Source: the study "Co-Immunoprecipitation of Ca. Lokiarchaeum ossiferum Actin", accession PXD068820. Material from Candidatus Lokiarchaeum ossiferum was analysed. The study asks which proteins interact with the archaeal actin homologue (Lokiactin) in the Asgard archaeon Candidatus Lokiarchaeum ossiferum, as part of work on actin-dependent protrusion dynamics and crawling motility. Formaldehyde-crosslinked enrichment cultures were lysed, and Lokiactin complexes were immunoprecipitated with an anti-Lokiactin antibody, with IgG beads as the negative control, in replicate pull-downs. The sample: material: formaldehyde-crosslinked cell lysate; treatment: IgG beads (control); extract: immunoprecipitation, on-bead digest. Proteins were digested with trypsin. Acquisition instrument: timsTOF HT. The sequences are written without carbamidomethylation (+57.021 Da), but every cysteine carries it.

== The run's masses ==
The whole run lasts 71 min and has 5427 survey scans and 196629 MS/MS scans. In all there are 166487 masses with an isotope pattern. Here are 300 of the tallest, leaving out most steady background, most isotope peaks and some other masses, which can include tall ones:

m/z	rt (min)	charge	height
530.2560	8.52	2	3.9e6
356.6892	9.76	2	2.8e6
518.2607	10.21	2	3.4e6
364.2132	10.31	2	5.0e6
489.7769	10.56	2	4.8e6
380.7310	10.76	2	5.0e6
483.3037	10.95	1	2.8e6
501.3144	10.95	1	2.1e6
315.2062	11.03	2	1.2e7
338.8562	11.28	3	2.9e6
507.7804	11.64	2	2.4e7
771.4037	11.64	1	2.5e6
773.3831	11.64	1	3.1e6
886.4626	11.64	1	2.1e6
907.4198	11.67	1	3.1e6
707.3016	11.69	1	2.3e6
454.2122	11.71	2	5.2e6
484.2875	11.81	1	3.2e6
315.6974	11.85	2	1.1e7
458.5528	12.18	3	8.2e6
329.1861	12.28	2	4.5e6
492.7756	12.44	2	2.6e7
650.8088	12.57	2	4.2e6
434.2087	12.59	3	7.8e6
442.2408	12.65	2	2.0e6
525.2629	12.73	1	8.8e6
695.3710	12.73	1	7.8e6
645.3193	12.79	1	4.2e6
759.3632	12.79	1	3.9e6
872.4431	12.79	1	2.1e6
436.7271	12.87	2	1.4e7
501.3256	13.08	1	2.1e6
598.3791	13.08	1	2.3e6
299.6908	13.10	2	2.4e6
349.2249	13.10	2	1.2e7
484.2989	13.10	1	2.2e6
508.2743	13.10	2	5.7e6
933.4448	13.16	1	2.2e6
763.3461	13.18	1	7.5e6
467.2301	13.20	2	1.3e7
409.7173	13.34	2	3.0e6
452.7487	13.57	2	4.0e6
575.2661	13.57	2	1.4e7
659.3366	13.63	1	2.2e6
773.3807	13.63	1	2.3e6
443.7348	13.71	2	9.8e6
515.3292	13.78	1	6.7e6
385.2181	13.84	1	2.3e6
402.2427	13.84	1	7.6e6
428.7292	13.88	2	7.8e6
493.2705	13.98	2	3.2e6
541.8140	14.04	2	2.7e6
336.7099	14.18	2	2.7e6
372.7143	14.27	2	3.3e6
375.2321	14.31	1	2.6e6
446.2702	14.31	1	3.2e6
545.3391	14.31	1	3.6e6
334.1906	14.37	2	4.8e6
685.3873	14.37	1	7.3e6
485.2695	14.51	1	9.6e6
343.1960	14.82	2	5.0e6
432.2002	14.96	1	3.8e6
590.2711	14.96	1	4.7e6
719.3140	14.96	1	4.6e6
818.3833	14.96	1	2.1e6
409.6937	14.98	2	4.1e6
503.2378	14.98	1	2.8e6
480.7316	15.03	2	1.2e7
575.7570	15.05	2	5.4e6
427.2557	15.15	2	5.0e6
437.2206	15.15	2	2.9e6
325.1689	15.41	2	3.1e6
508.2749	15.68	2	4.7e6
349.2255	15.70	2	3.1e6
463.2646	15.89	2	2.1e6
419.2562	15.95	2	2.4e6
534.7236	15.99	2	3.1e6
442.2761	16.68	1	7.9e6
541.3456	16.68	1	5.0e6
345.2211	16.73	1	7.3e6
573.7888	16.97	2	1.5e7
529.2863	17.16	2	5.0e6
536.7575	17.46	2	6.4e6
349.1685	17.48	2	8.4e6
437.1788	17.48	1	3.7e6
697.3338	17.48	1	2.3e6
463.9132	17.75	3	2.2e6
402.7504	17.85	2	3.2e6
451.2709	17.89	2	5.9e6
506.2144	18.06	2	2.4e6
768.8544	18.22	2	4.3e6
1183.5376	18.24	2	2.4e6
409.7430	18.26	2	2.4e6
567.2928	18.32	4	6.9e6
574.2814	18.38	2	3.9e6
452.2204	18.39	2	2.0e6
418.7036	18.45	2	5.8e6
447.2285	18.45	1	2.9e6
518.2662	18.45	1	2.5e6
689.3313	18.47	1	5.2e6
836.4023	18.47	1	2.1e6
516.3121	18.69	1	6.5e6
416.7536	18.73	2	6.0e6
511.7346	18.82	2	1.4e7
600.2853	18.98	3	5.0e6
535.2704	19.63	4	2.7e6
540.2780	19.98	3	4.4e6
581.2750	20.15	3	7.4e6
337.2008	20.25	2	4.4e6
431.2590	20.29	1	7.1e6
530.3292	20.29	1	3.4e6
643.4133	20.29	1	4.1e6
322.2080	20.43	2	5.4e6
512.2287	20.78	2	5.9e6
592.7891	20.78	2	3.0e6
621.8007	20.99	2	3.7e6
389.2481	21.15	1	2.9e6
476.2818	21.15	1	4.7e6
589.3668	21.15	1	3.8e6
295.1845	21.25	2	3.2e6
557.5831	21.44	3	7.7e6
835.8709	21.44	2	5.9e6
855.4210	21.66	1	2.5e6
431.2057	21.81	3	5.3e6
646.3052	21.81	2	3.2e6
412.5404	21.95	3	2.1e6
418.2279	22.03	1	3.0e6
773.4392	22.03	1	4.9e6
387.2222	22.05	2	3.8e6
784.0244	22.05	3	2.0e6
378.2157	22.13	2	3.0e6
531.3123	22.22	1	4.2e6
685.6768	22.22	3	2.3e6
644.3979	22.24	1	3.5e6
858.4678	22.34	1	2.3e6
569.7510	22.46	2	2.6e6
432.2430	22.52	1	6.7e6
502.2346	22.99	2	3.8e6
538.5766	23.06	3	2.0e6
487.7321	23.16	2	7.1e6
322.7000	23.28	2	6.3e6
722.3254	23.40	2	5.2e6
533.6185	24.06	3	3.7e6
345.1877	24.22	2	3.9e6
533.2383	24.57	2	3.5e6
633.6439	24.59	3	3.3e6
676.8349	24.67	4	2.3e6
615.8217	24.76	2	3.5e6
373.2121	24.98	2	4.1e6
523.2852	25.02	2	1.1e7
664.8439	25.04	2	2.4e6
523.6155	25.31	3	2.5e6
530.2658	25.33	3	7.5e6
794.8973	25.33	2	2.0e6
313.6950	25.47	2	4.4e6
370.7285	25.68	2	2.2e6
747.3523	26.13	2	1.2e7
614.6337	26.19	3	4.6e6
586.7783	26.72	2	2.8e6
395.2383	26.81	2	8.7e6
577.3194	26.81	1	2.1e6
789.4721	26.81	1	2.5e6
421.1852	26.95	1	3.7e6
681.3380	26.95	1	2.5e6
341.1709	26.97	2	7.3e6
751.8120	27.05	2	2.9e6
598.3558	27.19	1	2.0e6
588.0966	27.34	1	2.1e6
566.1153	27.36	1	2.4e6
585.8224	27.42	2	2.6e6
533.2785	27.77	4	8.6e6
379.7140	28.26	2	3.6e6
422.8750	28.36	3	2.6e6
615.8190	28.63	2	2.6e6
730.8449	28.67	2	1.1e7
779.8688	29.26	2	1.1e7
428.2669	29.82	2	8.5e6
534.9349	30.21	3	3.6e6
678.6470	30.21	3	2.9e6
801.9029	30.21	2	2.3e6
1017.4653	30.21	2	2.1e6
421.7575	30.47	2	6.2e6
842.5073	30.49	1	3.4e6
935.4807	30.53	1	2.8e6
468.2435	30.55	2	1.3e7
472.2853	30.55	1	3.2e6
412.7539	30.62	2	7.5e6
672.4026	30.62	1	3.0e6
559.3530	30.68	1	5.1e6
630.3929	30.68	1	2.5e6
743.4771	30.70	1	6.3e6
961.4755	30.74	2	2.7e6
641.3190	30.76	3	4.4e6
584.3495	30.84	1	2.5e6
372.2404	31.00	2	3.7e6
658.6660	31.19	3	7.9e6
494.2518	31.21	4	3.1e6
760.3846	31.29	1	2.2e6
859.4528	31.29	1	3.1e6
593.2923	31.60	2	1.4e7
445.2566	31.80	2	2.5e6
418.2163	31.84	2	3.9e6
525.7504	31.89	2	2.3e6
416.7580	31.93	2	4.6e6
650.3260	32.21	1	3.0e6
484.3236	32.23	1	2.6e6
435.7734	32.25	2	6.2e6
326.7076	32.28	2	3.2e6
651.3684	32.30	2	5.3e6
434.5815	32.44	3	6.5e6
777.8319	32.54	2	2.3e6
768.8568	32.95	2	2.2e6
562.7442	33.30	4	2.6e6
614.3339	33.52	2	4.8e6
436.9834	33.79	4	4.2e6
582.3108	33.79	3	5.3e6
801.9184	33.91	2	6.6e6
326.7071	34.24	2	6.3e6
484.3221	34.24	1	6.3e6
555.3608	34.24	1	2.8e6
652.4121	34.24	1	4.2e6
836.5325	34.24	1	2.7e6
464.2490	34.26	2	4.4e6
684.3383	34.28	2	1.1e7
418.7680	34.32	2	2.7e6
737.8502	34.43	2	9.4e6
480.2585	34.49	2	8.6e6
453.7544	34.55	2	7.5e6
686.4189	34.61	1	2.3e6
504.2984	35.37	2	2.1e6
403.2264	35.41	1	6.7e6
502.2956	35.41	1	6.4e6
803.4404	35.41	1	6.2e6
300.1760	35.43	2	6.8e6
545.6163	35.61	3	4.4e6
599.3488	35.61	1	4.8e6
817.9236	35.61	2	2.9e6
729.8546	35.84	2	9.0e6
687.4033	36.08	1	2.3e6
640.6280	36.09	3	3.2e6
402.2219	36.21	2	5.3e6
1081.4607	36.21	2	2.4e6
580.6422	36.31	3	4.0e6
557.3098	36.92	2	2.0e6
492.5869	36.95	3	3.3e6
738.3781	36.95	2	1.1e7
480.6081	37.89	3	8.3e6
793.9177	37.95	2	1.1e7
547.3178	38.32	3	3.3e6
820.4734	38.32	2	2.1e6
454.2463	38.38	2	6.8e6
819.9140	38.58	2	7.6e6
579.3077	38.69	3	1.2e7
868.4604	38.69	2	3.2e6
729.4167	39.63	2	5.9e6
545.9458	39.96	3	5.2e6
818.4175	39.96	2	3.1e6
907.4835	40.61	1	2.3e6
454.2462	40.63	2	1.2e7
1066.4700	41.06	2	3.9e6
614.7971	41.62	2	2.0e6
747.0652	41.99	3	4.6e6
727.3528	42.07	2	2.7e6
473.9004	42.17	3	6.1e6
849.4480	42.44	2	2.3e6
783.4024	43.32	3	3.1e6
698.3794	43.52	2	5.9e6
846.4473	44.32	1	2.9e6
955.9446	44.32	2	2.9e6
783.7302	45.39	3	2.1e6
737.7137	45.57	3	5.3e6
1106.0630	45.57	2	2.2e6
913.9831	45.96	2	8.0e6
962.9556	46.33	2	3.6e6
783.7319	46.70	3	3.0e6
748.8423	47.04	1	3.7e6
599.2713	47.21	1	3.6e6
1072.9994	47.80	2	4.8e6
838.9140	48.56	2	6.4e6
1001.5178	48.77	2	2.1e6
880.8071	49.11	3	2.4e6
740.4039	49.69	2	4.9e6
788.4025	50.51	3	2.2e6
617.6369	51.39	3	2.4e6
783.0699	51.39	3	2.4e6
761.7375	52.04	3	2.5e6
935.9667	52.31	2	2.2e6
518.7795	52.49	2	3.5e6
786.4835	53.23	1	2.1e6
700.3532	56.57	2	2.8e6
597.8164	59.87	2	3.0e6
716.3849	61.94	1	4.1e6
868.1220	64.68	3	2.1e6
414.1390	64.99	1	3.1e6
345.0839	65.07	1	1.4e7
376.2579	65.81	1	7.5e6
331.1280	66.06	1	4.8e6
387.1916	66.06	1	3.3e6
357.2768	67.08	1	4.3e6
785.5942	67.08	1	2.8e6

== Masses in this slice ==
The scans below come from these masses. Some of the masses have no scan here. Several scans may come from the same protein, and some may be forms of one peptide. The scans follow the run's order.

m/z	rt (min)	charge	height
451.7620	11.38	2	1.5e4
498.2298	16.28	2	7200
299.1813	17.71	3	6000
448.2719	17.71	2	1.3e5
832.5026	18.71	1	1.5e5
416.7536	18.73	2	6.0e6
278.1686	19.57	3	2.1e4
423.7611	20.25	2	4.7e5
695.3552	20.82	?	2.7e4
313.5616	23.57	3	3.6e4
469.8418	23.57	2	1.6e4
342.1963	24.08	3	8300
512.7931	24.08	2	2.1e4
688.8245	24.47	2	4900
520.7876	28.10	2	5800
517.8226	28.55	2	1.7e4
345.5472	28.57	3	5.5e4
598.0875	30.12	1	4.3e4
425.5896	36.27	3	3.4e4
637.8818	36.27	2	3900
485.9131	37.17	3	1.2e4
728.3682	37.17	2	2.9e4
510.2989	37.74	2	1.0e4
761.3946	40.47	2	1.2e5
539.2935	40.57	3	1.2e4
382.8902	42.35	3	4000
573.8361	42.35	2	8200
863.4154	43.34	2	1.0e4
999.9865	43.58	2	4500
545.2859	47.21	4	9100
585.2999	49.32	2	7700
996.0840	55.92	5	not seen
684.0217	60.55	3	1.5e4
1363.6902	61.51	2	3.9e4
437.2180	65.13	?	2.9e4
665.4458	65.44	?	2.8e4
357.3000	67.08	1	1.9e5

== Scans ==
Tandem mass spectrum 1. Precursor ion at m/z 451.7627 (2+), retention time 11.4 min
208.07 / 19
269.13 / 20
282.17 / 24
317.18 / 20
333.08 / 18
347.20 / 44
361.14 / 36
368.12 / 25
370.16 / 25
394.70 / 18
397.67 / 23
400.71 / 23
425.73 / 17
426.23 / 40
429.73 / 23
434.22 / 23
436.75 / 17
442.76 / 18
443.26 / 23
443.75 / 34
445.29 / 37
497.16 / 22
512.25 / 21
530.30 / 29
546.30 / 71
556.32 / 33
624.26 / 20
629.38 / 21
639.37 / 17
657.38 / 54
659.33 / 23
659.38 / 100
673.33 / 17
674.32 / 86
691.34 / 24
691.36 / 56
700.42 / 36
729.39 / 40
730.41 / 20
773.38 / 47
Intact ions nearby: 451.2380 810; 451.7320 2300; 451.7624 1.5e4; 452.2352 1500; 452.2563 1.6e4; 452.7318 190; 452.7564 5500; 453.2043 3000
Leading candidate: SRLAQTAR, 90%
Fragment matches:
y3: 347.20
precursor-H2O++: 442.76
y5: 546.30
b5: 556.32
a6: 629.38
b6-H2O: 639.37
b6: 657.38
y6: 659.38

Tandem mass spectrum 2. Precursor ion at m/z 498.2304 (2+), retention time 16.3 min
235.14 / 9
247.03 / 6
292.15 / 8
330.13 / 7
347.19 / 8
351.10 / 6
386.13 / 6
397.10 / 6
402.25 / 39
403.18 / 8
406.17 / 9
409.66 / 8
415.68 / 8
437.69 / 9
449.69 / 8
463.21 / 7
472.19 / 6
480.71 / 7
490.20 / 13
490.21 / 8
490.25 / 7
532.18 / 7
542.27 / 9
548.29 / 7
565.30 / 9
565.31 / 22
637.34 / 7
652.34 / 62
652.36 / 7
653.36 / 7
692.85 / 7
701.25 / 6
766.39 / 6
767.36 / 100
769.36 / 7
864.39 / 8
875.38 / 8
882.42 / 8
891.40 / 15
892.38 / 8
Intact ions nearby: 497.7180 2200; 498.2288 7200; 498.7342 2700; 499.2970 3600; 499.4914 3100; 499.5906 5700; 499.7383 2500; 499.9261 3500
Leading candidate: NNDSYQVR, 99%
Fragment matches:
y3: 402.25
y4-NH3: 548.29
y4: 565.31
y5: 652.34
y6: 767.36
y7-NH3: 864.39

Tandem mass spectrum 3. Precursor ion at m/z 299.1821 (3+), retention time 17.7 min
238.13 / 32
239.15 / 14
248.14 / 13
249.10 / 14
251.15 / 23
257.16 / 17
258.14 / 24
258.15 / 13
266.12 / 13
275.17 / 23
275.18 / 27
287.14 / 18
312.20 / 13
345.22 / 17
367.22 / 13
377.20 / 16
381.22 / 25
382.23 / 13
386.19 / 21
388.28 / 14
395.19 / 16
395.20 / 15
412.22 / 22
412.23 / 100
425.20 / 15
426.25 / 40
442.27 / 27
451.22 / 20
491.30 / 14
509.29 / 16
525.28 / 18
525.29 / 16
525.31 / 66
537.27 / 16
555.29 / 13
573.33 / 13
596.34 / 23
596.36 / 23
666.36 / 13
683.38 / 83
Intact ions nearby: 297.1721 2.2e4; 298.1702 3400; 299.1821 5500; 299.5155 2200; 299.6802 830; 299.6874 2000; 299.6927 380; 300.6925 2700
Leading candidate: LVSALHQK, 99%
Fragment matches:
y2-NH3: 258.14
y2: 275.17
y3-NH3: 395.20
y3: 412.23
y4: 525.31
y5: 596.36
y6-NH3: 666.36
y6: 683.38

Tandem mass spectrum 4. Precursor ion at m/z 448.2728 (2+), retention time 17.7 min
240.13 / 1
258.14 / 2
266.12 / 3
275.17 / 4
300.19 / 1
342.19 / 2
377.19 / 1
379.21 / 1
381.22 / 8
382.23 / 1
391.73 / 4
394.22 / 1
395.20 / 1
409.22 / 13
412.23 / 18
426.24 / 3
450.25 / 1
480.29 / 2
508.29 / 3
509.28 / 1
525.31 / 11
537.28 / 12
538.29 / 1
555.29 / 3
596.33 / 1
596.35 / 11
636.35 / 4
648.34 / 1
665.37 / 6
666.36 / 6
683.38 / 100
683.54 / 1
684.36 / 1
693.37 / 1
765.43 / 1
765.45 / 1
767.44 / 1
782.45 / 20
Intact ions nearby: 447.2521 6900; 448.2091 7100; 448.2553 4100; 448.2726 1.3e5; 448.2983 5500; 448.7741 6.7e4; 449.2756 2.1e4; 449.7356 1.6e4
Same neutral mass as scan 3, at another charge and at about the same time. The peaks in common include that scan's y2, y3, y4, y5 and y6.
Leading candidate: LVSALHQK, 99%
Fragment matches:
y2-NH3: 258.14
y2: 275.17
b3: 300.19
y6++: 342.19
internal LHQ: 379.21
y7++: 391.73
y3-H2O: 394.22
y3-NH3: 395.20
internal SALH: 409.22
y3: 412.23
internal ALHQ: 450.25
y4-NH3: 508.29
y4: 525.31
y5: 596.35
y6-H2O: 665.37
y6-NH3: 666.36
y6: 683.38
y7-NH3: 765.43
y7: 782.45

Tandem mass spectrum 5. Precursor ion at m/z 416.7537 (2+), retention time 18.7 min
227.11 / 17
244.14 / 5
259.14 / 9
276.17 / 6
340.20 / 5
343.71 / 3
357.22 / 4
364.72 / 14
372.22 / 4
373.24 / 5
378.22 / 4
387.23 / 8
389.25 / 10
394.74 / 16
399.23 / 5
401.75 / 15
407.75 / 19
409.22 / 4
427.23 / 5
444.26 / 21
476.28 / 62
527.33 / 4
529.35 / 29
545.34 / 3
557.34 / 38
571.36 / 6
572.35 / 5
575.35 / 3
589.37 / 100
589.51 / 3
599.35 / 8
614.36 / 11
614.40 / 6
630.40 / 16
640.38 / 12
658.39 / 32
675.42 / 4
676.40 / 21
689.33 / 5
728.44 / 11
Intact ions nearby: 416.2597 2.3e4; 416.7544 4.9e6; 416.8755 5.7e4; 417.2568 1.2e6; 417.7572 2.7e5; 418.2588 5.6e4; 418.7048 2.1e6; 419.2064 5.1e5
Leading candidate: SRISITR, 99%
Fragment matches:
b2-NH3: 227.11
b2: 244.14
y2-NH3: 259.14
y2: 276.17
b3-NH3: 340.20
b3: 357.22
y6-NH3++: 364.72
y3-NH3: 372.22
y6++: 373.24
y3: 389.25
precursor-H2O++: 407.75
b4-NH3: 427.23
b4: 444.26
y4: 476.28
a5: 529.35
b5: 557.34
y5-H2O: 571.36
y5-NH3: 572.35
y5: 589.37
a6: 630.40
b6-H2O: 640.38
b6: 658.39
y6-NH3: 728.44

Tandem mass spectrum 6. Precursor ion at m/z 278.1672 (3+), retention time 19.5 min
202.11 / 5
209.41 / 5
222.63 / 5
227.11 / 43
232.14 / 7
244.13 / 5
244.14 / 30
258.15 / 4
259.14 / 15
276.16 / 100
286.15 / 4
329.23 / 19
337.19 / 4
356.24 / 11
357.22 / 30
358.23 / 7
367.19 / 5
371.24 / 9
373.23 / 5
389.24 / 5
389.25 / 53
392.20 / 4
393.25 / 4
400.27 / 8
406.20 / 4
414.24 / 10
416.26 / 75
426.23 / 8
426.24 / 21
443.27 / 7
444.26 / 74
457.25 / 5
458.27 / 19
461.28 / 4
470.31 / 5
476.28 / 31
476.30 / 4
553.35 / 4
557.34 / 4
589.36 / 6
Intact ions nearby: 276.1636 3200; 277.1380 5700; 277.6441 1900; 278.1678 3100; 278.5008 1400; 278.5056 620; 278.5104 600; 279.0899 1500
The same neutral mass as scan 5, at another charge. Recurring here: that scan's b3, b4, b5, y2, y3, y4, y5 and y6++.
Leading candidate: SRISITR, 90%
Fragment matches:
b4++: 222.63
b2-NH3: 227.11
b2: 244.14
y2-H2O: 258.15
y2-NH3: 259.14
y2: 276.16
a3: 329.23
b3: 357.22
y3-H2O: 371.24
y6++: 373.23
y3: 389.25
b4-H2O: 426.24
b4: 444.26
y4-H2O: 458.27
y4: 476.28
b5: 557.34
y5: 589.36

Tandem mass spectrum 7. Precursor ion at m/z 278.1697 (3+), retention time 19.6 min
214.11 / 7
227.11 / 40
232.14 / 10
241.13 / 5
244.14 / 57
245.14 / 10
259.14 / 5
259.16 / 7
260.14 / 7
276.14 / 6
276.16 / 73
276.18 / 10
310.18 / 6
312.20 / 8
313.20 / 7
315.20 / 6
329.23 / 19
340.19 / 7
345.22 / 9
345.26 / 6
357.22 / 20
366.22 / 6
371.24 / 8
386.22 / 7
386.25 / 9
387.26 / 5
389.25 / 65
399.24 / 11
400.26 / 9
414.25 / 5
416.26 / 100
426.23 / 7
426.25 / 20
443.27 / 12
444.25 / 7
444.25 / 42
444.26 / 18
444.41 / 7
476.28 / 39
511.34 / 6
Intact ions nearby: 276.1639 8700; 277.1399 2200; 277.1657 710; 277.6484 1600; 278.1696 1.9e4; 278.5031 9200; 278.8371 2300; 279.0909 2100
The same neutral mass as scan 5, in a different charge state. Shared peaks include that scan's b2, b3, b4, y2, y3 and y4.
Leading candidate: SRISITR, 90%
Fragment matches:
b4-NH3++: 214.11
b2-NH3: 227.11
b2: 244.14
y2-NH3: 259.14
y2: 276.16
a3: 329.23
b3-NH3: 340.19
b3: 357.22
y3-H2O: 371.24
y3: 389.25
a4: 416.26
b4-H2O: 426.25
b4: 444.25
y4: 476.28

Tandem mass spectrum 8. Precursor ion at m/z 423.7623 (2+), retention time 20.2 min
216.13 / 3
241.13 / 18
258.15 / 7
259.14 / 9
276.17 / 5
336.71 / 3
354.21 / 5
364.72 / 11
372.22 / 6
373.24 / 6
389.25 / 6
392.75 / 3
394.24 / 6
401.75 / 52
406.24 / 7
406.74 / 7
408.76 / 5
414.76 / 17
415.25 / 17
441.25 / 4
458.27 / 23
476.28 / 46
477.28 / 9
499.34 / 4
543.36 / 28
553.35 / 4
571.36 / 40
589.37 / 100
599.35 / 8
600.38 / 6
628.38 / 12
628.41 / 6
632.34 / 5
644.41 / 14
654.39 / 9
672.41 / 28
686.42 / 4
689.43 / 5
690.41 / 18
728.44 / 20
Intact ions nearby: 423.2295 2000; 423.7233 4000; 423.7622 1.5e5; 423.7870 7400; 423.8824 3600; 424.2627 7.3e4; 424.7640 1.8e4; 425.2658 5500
Against scan 5, this peptide measures about 14.02 Da heavier. Shared peaks include that scan's y2, y3, y4 and y5. Shifted by that mass: that scan's b2 to 258.15, b4 to 458.27, b5 to 571.36, b6 to 672.41.
Leading candidate: SR(me)ISITR, 60%
Fragment matches:
b2-NH3: 241.13
b2: 258.15
y2-NH3: 259.14
y2: 276.17
b6++: 336.71
b3-NH3: 354.21
y3-NH3: 372.22
y3: 389.25
precursor-H2O++: 414.76
precursor-NH3++: 415.25
b4-NH3: 441.25
b4: 458.27
y4: 476.28
a5: 543.36
b5-H2O: 553.35
b5: 571.36
y5: 589.37
a6: 644.41
b6-H2O: 654.39
b6: 672.41

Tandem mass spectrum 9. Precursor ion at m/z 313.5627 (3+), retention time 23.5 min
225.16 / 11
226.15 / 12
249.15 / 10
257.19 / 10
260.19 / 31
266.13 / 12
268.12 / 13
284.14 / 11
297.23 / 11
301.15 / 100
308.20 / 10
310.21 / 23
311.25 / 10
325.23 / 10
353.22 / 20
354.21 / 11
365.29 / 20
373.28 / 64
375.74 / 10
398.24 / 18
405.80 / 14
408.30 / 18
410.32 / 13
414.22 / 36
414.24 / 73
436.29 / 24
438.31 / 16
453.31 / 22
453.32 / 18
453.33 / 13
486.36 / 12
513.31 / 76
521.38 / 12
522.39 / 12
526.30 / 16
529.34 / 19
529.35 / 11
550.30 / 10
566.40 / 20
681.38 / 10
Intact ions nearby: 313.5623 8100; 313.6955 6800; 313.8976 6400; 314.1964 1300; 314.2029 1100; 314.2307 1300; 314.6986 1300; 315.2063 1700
Leading candidate: KKPVILLK, 85%
Fragment matches:
y2: 260.19
y3: 373.28
y7++: 405.80
b4-NH3: 436.29
internal KPVI: 438.31
b4: 453.32
y4: 486.36
b5: 566.40

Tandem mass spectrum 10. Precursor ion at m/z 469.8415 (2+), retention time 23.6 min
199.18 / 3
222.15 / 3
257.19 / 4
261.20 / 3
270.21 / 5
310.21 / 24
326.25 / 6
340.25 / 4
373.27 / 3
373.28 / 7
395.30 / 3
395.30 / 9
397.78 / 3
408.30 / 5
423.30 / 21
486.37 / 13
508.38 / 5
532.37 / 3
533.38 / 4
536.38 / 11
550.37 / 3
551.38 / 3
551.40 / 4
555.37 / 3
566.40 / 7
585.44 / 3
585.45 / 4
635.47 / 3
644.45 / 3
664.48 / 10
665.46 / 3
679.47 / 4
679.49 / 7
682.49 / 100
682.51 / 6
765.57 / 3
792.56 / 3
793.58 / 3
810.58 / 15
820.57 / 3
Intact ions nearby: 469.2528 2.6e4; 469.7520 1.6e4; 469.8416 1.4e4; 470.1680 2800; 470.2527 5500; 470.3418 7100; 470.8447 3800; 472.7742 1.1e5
Same neutral mass as scan 9, at another charge and at about the same time. The peaks in common include scan 9's b5, y3 and y4.
Leading candidate: KKPVILLK, 99%
Fragment matches:
internal PVI: 310.21
b6++: 340.25
y3: 373.28
internal PVIL: 423.30
y4: 486.37
internal PVILL: 536.38
b5: 566.40
y5: 585.44
y6-NH3: 665.46
b6: 679.49
y6: 682.49
b7: 792.56
y7: 810.58

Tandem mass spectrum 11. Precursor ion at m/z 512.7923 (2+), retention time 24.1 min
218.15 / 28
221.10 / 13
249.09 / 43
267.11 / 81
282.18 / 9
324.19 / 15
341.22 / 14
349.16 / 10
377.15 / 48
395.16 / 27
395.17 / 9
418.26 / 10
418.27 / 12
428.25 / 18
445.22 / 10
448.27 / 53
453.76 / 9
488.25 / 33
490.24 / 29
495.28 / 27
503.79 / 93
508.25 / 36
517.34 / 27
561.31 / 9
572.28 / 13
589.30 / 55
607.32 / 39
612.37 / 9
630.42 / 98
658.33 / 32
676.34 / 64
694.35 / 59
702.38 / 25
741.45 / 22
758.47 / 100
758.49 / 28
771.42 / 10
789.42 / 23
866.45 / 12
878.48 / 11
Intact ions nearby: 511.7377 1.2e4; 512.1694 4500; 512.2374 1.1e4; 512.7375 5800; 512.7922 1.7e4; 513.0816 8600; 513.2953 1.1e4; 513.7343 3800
Leading candidate: EHQIVSIAK, 99%
Fragment matches:
y2: 218.15
b2-H2O: 249.09
b2: 267.11
internal QIV: 341.22
b3-H2O: 377.15
b3: 395.16
y4: 418.26
internal QIVS: 428.25
y8++: 448.27
b4-H2O: 490.24
precursor-H2O++: 503.79
b4: 508.25
y5: 517.34
b5-H2O: 589.30
b5: 607.32
y6: 630.42
b6-H2O: 676.34
b6: 694.35
y7-NH3: 741.45
y7: 758.47
b7-H2O: 789.42
b8: 878.48

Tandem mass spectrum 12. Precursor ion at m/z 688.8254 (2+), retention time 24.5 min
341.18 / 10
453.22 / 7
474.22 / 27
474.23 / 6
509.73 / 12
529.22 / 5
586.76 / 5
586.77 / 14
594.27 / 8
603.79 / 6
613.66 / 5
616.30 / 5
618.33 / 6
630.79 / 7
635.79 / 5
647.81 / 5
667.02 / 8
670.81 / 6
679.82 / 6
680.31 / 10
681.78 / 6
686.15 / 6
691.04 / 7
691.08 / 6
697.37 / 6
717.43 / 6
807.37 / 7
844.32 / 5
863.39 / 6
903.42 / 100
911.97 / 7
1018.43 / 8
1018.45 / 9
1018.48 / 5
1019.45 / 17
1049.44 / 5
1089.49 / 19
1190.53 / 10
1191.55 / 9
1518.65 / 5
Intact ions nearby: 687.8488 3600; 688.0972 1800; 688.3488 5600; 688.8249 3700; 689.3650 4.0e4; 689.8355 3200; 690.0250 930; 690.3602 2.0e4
Leading candidate: VSTADPGNEEMVK, 90%
Fragment matches:
b4-H2O: 341.18
b5: 474.22
y9++: 509.73
precursor-H2O++: 679.82
precursor-NH3++: 680.31
y8: 903.42
y9: 1018.45
y10: 1089.49
y11: 1190.53

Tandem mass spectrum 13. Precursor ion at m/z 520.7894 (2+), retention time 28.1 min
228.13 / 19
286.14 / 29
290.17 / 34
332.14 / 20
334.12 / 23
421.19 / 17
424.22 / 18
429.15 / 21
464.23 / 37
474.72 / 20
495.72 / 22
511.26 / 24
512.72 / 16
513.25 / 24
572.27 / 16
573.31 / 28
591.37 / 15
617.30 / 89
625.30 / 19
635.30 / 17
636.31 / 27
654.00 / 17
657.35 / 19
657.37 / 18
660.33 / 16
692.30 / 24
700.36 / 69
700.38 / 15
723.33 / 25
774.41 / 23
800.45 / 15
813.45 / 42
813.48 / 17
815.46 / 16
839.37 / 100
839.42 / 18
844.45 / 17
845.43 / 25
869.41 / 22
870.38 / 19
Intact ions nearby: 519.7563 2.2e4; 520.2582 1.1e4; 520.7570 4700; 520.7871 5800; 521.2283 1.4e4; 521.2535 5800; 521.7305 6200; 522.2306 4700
Leading candidate: NLIHISTDK, 90%
Fragment matches:
b2: 228.13
b5: 591.37
y6: 700.36
y7: 813.45

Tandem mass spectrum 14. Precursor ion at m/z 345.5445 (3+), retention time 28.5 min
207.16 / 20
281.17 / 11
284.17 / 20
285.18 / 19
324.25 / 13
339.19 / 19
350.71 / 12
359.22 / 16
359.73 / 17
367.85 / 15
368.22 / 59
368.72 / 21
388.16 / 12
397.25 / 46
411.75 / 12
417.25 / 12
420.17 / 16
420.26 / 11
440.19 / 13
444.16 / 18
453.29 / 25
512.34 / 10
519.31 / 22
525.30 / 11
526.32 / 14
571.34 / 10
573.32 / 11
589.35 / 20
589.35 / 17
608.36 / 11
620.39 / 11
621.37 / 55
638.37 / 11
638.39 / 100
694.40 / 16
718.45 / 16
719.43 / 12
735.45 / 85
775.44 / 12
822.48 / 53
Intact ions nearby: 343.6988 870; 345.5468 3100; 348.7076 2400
Leading candidate: IVSPQIIHK, 90%
Fragment matches:
y2: 284.17
y6++: 368.22
b4: 397.25
b5: 525.30
internal PQIIH: 589.35
y5-NH3: 621.37
b6: 638.39
y6: 735.45
y7: 822.48

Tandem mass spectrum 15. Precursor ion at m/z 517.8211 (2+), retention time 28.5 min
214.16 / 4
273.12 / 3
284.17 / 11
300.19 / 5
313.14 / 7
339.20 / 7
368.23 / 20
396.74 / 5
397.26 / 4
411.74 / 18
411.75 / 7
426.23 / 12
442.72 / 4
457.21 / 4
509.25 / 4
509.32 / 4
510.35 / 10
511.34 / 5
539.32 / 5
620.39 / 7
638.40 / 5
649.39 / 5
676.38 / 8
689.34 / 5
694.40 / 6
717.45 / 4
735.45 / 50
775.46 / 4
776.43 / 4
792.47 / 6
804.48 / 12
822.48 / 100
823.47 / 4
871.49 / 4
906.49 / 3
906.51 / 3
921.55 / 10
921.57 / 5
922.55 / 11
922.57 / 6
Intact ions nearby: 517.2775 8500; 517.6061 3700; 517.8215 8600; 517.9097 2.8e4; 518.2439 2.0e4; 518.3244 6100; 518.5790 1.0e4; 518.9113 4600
The same neutral mass as scan 14, at another charge and at about the same time. Recurring here: scan 14's y2, y6, y6++ and y7.
Leading candidate: IVSPQIIHK, 99%
Fragment matches:
y2: 284.17
b3: 300.19
y6++: 368.23
y3: 397.26
y7++: 411.74
internal SPQI: 426.23
y6: 735.45
y7-H2O: 804.48
y7: 822.48
y8: 921.55
y8 isotope: 922.55

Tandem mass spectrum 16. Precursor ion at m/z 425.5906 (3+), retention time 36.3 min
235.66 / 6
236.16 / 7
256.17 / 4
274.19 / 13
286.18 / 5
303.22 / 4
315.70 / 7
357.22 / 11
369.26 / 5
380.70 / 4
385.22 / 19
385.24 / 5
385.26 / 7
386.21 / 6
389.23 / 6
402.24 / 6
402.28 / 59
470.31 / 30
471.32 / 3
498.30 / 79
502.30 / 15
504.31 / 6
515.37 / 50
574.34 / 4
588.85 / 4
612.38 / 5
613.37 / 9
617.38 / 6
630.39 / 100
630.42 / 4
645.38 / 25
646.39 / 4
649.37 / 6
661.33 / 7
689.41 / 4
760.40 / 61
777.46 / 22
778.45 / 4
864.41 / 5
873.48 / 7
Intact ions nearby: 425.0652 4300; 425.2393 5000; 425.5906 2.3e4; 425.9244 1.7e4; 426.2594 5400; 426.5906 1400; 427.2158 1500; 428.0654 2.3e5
Leading candidate: VREIFDIVRK, 99%
Fragment matches:
b2: 256.17
y2-NH3: 286.18
y5++: 315.70
a3: 357.22
internal IVR: 369.26
b6++: 380.70
b3: 385.22
y3-NH3: 385.26
y6++: 389.23
y3: 402.28
a4: 470.31
b4: 498.30
y4: 515.37
y5-H2O: 612.38
y5-NH3: 613.37
a5: 617.38
y5: 630.39
b5: 645.38
b6: 760.40
y6: 777.46
b7: 873.48

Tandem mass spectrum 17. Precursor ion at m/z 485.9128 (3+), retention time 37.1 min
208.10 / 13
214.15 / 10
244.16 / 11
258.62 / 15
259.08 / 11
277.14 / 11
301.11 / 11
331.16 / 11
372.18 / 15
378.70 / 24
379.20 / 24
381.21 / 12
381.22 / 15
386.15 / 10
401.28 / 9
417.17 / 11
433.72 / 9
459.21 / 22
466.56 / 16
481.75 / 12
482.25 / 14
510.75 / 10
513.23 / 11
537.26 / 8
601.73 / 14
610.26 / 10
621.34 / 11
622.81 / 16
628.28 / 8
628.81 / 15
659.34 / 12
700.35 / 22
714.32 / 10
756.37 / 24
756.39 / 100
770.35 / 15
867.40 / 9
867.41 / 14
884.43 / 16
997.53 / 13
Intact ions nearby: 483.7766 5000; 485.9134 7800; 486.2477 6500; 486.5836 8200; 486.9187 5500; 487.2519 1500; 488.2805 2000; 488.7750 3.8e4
Leading candidate: TVEELQPMFHPK, 99%
Fragment matches:
y2: 244.16
internal EEL: 372.18
y6++: 378.70
y3: 381.22
b4: 459.21
y5: 659.34
b6: 700.35
y6: 756.39
y7-NH3: 867.41
y7: 884.43
y8: 997.53

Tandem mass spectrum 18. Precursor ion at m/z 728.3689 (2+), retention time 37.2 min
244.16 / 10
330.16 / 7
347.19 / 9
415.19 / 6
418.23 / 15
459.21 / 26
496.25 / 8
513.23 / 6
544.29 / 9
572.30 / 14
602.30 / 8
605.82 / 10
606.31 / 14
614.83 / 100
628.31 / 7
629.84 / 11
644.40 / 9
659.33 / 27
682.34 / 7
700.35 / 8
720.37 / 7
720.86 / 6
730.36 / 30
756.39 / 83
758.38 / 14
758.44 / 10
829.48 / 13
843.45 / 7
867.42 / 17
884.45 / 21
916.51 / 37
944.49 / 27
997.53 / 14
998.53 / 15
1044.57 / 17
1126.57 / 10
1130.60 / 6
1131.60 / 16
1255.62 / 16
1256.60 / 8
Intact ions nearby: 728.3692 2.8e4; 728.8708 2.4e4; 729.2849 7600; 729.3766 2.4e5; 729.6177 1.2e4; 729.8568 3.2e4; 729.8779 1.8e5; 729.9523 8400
The same neutral mass as scan 17, in a different charge state and at about the same time. The peaks in common include that scan's b4, b6, y2, y5, y6, y7 and y8.
Leading candidate: TVEELQPMFHPK, 99%
Fragment matches:
y2: 244.16
b3: 330.16
b4: 459.21
internal PMFH: 513.23
a5: 544.29
b5: 572.30
y10++: 628.31
y5: 659.33
b6-H2O: 682.34
b6: 700.35
y6: 756.39
y7-NH3: 867.42
y7: 884.45
y8: 997.53
y8 isotope: 998.53
y9: 1126.57
y10: 1255.62

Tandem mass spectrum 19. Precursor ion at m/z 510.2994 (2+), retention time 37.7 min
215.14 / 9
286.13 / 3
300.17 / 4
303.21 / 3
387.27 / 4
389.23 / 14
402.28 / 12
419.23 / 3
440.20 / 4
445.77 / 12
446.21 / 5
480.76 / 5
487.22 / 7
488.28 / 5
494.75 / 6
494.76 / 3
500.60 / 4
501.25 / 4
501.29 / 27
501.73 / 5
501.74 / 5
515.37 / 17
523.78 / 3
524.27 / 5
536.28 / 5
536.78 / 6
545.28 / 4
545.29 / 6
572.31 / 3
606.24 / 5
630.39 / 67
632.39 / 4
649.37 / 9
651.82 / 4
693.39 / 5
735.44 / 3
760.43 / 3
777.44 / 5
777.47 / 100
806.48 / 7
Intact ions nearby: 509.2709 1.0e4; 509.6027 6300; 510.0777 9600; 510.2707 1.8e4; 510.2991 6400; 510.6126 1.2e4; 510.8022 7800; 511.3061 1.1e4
Against scan 16, this peptide measures about 255.17 Da lighter. The peaks in common include scan 16's y3, y4, y5, y6 and y6++.
Leading candidate: EIFDIVRK, 99%
Fragment matches:
a2: 215.14
y2: 303.21
y6++: 389.23
y3: 402.28
y7++: 445.77
b4-H2O: 487.22
precursor-H2O++: 501.29
y4: 515.37
y5: 630.39
y6-NH3: 760.43
y6: 777.47

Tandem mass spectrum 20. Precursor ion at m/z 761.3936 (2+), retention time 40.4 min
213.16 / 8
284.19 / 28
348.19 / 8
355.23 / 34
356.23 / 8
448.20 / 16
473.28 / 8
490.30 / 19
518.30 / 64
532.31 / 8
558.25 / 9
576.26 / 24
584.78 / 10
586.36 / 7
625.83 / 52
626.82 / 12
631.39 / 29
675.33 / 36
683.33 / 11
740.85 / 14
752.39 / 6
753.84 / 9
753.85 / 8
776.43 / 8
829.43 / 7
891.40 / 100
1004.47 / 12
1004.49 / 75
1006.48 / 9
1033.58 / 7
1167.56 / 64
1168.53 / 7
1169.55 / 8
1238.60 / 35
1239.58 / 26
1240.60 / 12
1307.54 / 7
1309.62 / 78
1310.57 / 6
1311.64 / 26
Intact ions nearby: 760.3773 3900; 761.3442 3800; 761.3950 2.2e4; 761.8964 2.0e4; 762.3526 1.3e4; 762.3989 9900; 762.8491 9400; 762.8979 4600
Leading candidate: VIAAYIESVQDGEK, 99%
Fragment matches:
b2: 213.16
b3: 284.19
internal AYI: 348.19
b4: 355.23
y4: 448.20
a5: 490.30
b5: 518.30
y5-H2O: 558.25
y5: 576.26
b6: 631.39
y6: 675.33
precursor-H2O++: 752.39
b8-H2O: 829.43
y8: 891.40
y9: 1004.49
y10: 1167.56
y11: 1238.60
y12: 1309.62

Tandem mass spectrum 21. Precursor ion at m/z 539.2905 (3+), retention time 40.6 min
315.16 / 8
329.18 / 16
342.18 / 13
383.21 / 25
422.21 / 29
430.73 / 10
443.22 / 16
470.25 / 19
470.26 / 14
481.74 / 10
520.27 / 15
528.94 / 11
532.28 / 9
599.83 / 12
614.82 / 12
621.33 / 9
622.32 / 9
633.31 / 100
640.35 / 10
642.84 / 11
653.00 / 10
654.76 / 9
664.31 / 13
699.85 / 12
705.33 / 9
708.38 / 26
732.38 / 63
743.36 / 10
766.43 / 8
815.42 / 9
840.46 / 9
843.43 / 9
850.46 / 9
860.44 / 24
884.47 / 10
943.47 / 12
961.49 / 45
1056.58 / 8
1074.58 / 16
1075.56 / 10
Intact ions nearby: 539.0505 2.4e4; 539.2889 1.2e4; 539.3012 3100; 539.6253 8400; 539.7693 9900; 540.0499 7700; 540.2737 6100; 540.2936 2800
Leading candidate: VTNNLLTQVYSAHR, 99%
Fragment matches:
b3: 315.16
internal TQV: 329.18
internal NNL: 342.18
y3: 383.21
y7-NH3++: 422.21
y7++: 430.73
internal TNNL: 443.22
y4: 470.25
y5: 633.31
y11-NH3++: 642.84
y12-NH3++: 699.85
y12++: 708.38
y6: 732.38
y7-NH3: 843.43
y7: 860.44
b8: 884.47
y8-H2O: 943.47
y8: 961.49
y9: 1074.58

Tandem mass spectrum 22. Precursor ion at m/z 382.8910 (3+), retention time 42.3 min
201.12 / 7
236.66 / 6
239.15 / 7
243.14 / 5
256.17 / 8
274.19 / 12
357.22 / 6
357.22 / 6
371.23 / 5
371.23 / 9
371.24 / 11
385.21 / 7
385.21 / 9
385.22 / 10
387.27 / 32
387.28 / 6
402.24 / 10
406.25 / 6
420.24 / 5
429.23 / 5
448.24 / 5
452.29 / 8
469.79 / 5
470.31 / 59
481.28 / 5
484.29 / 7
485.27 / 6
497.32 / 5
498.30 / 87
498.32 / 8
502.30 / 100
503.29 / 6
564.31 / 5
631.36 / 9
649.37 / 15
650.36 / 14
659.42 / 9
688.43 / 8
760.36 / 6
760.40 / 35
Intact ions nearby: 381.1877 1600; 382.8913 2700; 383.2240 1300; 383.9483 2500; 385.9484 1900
Compared with scan 16, this peptide measures about 128.10 Da lighter. Shared peaks include scan 16's b3, b4 and b6. Moved by the same mass: that scan's y3 to 274.19 (y2 here), y4 to 387.27 (y3 here), y5 to 502.30 (y4 here), y6 to 649.37 (y5 here).
Leading candidate: VREIFDIVR, 99%
Fragment matches:
b2-NH3: 239.15
y2: 274.19
a3: 357.22
b3: 385.22
y3: 387.27
a4: 470.31
b4-NH3: 481.28
y4-NH3: 485.27
b4: 498.30
y4: 502.30
y5-H2O: 631.36
y5: 649.37
b6: 760.40

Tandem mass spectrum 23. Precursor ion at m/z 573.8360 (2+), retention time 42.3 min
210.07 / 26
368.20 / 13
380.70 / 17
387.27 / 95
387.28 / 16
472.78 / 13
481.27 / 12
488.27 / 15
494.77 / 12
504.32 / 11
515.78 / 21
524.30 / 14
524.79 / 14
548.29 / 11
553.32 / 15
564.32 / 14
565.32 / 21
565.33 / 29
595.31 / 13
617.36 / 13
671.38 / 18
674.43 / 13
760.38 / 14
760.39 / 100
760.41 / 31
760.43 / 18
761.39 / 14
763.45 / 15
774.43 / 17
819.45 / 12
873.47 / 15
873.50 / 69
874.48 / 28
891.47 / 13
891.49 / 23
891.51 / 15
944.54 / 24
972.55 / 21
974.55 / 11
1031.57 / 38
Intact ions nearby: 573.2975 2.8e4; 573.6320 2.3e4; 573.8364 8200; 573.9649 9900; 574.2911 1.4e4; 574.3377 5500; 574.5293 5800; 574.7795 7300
Compared with scan 16, the neutral mass is about 128.09 Da lighter. Recurring here: that scan's b6, b6++ and b7. Shifted by that mass: that scan's y4 to 387.27 (y3 here).
Leading candidate: VREIFDIVR, 98%
Fragment matches:
b3-NH3: 368.20
b6++: 380.70
y3: 387.27
b4-NH3: 481.27
y8-NH3++: 515.78
y8++: 524.30
y8++ isotope: 524.79
precursor-NH3++: 565.32
b6: 760.39
b7: 873.47
y7-NH3: 874.48
y7: 891.49
a8: 944.54
b8: 972.55

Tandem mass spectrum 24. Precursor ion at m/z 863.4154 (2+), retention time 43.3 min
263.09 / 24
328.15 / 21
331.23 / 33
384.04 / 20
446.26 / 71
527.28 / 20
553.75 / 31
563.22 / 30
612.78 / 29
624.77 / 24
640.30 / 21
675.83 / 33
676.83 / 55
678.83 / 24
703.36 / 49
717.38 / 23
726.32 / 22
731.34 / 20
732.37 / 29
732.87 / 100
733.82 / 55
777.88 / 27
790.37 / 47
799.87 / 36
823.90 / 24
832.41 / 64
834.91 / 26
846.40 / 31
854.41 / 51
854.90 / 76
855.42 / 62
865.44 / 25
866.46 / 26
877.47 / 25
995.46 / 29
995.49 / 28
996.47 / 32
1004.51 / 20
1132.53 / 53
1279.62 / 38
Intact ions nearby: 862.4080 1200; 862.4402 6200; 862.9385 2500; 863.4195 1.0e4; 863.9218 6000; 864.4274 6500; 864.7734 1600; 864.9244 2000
Leading candidate: FDLAFHYDRDDALK, 99%
Fragment matches:
y3: 331.23
y4: 446.26
internal FHYD: 563.22
y10++: 640.30
y11++: 675.83
a6: 703.36
y6: 717.38
b6: 731.34
y12++: 732.37
b12++: 733.82
b13++: 790.37
y7: 832.41
precursor-H2O++: 854.41
precursor-NH3++: 854.90
y8: 995.49
y9: 1132.53
y10: 1279.62

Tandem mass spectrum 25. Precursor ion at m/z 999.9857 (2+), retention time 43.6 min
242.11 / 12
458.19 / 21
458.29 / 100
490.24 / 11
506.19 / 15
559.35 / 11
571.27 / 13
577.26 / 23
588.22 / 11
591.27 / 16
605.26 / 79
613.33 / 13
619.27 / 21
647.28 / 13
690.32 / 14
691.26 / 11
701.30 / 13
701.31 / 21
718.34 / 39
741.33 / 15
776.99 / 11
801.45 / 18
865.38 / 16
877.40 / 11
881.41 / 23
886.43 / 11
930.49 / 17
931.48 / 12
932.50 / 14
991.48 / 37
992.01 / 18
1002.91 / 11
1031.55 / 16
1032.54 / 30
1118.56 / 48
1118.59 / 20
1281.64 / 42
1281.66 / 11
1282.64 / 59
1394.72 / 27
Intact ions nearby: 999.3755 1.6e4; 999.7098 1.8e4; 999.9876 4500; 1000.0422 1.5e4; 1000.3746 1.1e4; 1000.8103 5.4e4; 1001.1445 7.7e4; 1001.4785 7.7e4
Leading candidate: VNEDFIYSTENQTPLTK, 99%
Fragment matches:
b4: 458.19
y4: 458.29
y5: 559.35
a5: 577.26
b5-NH3: 588.22
b5: 605.26
b6-NH3: 701.31
b6: 718.34
y7: 801.45
b7: 881.41
y8: 930.49
precursor-NH3++: 991.48
y9: 1031.55
y10: 1118.56
y11: 1281.64
y11 isotope: 1282.64
y12: 1394.72

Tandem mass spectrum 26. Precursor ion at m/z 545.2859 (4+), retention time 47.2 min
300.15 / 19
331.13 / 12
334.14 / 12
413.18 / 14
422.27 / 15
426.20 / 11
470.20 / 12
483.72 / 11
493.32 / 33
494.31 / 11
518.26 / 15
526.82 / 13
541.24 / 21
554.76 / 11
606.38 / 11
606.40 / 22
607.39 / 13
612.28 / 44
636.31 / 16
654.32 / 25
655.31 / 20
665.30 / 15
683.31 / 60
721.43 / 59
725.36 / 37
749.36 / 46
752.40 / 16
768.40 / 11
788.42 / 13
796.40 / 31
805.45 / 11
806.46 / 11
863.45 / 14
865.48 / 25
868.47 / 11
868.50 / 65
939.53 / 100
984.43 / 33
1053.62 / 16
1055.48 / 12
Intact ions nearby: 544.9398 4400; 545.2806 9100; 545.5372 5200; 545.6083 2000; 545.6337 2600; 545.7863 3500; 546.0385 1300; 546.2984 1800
Leading candidate: AASSHTGALAGSDIAFDLAFKK, 90%
Fragment matches:
internal AGSD: 331.13
internal SSHT: 413.18
y3: 422.27
y4: 493.32
y9++: 526.82
b13-H2O++: 554.76
y5: 606.40
b7: 612.28
a8: 655.31
b8-H2O: 665.30
b8: 683.31
y6: 721.43
a9: 768.40
b9: 796.40
y7: 868.50
y8: 939.53

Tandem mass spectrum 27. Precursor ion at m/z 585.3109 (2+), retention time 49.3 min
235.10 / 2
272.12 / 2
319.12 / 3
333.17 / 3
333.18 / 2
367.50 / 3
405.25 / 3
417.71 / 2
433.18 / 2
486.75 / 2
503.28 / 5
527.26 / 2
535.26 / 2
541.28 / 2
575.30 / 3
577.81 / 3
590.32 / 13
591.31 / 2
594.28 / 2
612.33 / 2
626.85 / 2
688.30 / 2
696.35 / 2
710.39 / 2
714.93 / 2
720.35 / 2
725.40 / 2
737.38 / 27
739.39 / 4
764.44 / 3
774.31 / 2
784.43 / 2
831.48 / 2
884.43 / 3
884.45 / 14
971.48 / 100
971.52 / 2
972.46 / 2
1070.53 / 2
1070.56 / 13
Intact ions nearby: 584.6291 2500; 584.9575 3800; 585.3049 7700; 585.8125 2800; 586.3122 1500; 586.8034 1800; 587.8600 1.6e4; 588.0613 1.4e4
Leading candidate: VVSFFSGLGEK, 99%
Fragment matches:
y3: 333.18
y5: 503.28
y10-NH3++: 527.26
y6: 590.32
y7-NH3: 720.35
y7: 737.38
y8: 884.45
y9: 971.48
y10: 1070.56

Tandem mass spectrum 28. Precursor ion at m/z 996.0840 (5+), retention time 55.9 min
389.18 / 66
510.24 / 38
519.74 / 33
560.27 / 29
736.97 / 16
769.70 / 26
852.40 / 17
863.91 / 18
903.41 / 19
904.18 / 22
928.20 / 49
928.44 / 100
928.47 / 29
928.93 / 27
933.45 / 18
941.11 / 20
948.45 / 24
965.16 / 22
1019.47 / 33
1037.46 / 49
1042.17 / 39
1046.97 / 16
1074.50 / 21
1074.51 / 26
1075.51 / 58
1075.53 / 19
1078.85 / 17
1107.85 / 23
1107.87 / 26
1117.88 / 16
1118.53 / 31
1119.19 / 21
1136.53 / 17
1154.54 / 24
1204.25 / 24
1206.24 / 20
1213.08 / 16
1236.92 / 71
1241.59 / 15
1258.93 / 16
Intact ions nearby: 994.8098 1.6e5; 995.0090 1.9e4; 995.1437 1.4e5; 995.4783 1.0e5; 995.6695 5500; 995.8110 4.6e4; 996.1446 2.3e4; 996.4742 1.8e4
Leading candidate: no confident match

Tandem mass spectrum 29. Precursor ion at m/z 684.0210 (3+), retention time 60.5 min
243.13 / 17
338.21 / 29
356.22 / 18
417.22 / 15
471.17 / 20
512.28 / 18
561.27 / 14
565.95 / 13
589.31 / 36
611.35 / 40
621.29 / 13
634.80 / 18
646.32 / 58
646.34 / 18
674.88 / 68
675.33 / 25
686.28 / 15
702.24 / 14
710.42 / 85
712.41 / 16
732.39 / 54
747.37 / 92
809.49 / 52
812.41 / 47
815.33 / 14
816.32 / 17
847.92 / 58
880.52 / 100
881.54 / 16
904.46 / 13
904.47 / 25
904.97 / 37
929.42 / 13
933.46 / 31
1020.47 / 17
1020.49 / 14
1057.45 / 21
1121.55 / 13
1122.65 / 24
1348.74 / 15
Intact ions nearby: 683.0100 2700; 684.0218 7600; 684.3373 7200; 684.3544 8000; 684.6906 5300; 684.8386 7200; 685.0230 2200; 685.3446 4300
Leading candidate: ELLACDPEEIAVVVLHDK, 99%
Fragment matches:
b3-H2O: 338.21
b3: 356.22
y4: 512.28
y5: 611.35
y12++: 674.88
y6: 710.42
y13++: 732.39
y7: 809.49
y14++: 812.41
y15++: 847.92
y8: 880.52
y16++: 904.47
y16++ isotope: 904.97
b9: 1057.45
y10: 1122.65
y12: 1348.74
Apparently also in the isolation window: VFTSWTGGGAAASR/2 at m/z 684.34, with y7 589.31, y8 646.32, y9 747.37, y10 933.46

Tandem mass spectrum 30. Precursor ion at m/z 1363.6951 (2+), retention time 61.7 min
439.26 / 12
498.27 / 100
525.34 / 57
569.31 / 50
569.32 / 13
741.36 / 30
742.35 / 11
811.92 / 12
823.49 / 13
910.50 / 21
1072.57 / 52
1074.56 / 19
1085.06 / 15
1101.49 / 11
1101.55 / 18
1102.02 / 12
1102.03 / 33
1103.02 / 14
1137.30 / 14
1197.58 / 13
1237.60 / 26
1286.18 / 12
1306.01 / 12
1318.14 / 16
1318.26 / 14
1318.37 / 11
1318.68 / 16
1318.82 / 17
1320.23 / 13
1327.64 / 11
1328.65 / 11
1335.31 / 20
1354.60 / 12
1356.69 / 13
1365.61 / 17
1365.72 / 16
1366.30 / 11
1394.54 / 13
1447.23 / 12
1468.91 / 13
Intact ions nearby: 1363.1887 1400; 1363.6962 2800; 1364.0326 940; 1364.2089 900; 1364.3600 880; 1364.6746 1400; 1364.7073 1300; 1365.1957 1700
Leading candidate: LQAVLPAESNFYNPVDIIGDAPPER picked at isotope +1, 30% / LQAVLPAESN(deam)FYNPVDIIGDAPPER, 5% / LQAVLPAESNFYN(deam)PVDIIGDAPPER, 5%
Fragment matches (top candidate):
y4: 498.27
b5: 525.34
y5: 569.31
y7: 741.36

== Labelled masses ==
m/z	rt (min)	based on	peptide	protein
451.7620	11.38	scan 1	SRLAQTAR	Acetate--CoA ligase [ADP-forming] I (A0ABY6HPG9)
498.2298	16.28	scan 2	NNDSYQVR	PhzF family phenazine biosynthesis protein (A0ABY6HVN8)
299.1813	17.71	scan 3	LVSALHQK	Acetate--CoA ligase [ADP-forming] I (A0ABY6HPG9)
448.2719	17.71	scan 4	LVSALHQK	Acetate--CoA ligase [ADP-forming] I (A0ABY6HPG9)
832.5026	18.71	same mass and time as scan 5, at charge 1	SRISITR	-
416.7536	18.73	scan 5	SRISITR	-
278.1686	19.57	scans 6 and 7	SRISITR	-
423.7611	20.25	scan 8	SR(me)ISITR (uncertain)	-
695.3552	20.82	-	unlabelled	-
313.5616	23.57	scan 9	KKPVILLK	Acetate--CoA ligase [ADP-forming] I (A0ABY6HPG9)
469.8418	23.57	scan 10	KKPVILLK	Acetate--CoA ligase [ADP-forming] I (A0ABY6HPG9)
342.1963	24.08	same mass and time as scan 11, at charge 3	EHQIVSIAK	Acetate--CoA ligase [ADP-forming] I (A0ABY6HPG9)
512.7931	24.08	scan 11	EHQIVSIAK	Acetate--CoA ligase [ADP-forming] I (A0ABY6HPG9)
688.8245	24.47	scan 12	VSTADPGNEEMVK	hppA
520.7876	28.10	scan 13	NLIHISTDK	Polysaccharide biosynthesis protein CapD-like domain-containing protein (A0ABY6HZP5)
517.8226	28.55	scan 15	IVSPQIIHK	Acetate--CoA ligase [ADP-forming] I (A0ABY6HPG9)
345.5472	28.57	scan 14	IVSPQIIHK	Acetate--CoA ligase [ADP-forming] I (A0ABY6HPG9)
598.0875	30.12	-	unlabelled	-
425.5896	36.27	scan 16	VREIFDIVRK	Acetate--CoA ligase [ADP-forming] I (A0ABY6HPG9)
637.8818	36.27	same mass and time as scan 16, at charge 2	VREIFDIVRK	Acetate--CoA ligase [ADP-forming] I (A0ABY6HPG9)
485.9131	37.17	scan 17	TVEELQPMFHPK	Acetate--CoA ligase [ADP-forming] I (A0ABY6HPG9)
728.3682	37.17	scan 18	TVEELQPMFHPK	Acetate--CoA ligase [ADP-forming] I (A0ABY6HPG9)
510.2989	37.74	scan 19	EIFDIVRK	Acetate--CoA ligase [ADP-forming] I (A0ABY6HPG9)
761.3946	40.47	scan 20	VIAAYIESVQDGEK	Acetate--CoA ligase [ADP-forming] I (A0ABY6HPG9)
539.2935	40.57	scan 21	VTNNLLTQVYSAHR	FUZ/MON1/HPS1 first Longin domain-containing protein (A0ABY6HLR8)
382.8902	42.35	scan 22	VREIFDIVR	Acetate--CoA ligase [ADP-forming] I (A0ABY6HPG9)
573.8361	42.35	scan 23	VREIFDIVR	Acetate--CoA ligase [ADP-forming] I (A0ABY6HPG9)
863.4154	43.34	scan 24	FDLAFHYDRDDALK	Acetate--CoA ligase [ADP-forming] I (A0ABY6HPG9)
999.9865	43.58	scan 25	VNEDFIYSTENQTPLTK	Polysaccharide biosynthesis protein CapD-like domain-containing protein (A0ABY6HZP5)
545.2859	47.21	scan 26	AASSHTGALAGSDIAFDLAFKK	Acetate--CoA ligase [ADP-forming] I (A0ABY6HPG9)
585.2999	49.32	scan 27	VVSFFSGLGEK	FUZ/MON1/HPS1 first Longin domain-containing protein (A0ABY6HLR8)
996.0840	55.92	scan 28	unlabelled	-
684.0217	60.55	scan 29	ELLACDPEEIAVVVLHDK	Xanthine phosphoribosyltransferase (A0ABY6HR51)
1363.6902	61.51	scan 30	LQAVLPAESNFYNPVDIIGDAPPER picked at isotope +1 (only a guess)	Acetate--CoA ligase [ADP-forming] I (A0ABY6HPG9), if the peptide is right
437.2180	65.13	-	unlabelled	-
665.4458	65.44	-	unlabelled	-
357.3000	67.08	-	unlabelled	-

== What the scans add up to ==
- Scans 1, 3, 4, 9, 10, 11, 14, 15, 16, 17, 18, 19, 20, 22, 23, 24 and 26: 12 peptides of Acetate--CoA ligase [ADP-forming] I (NEF87_001703, A0ABY6HPG9). These scans cover residues 5-16, 118-126, 211-224, 235-242, 252-273, 399-406, 477-486, 511-518, 535-543 and 631-644 of its 714 residues. Scan 30 may belong here too.
- Scans 13 and 25: 2 peptides of Polysaccharide biosynthesis protein CapD-like domain-containing protein (NEF87_004334, A0ABY6HZP5). These scans cover residues 128-136 and 321-337 of its 351 residues.
- Scans 21 and 27: 2 peptides of FUZ/MON1/HPS1 first Longin domain-containing protein (NEF87_000732, A0ABY6HLR8). These scans cover residues 28-41 and 59-69 of its 125 residues.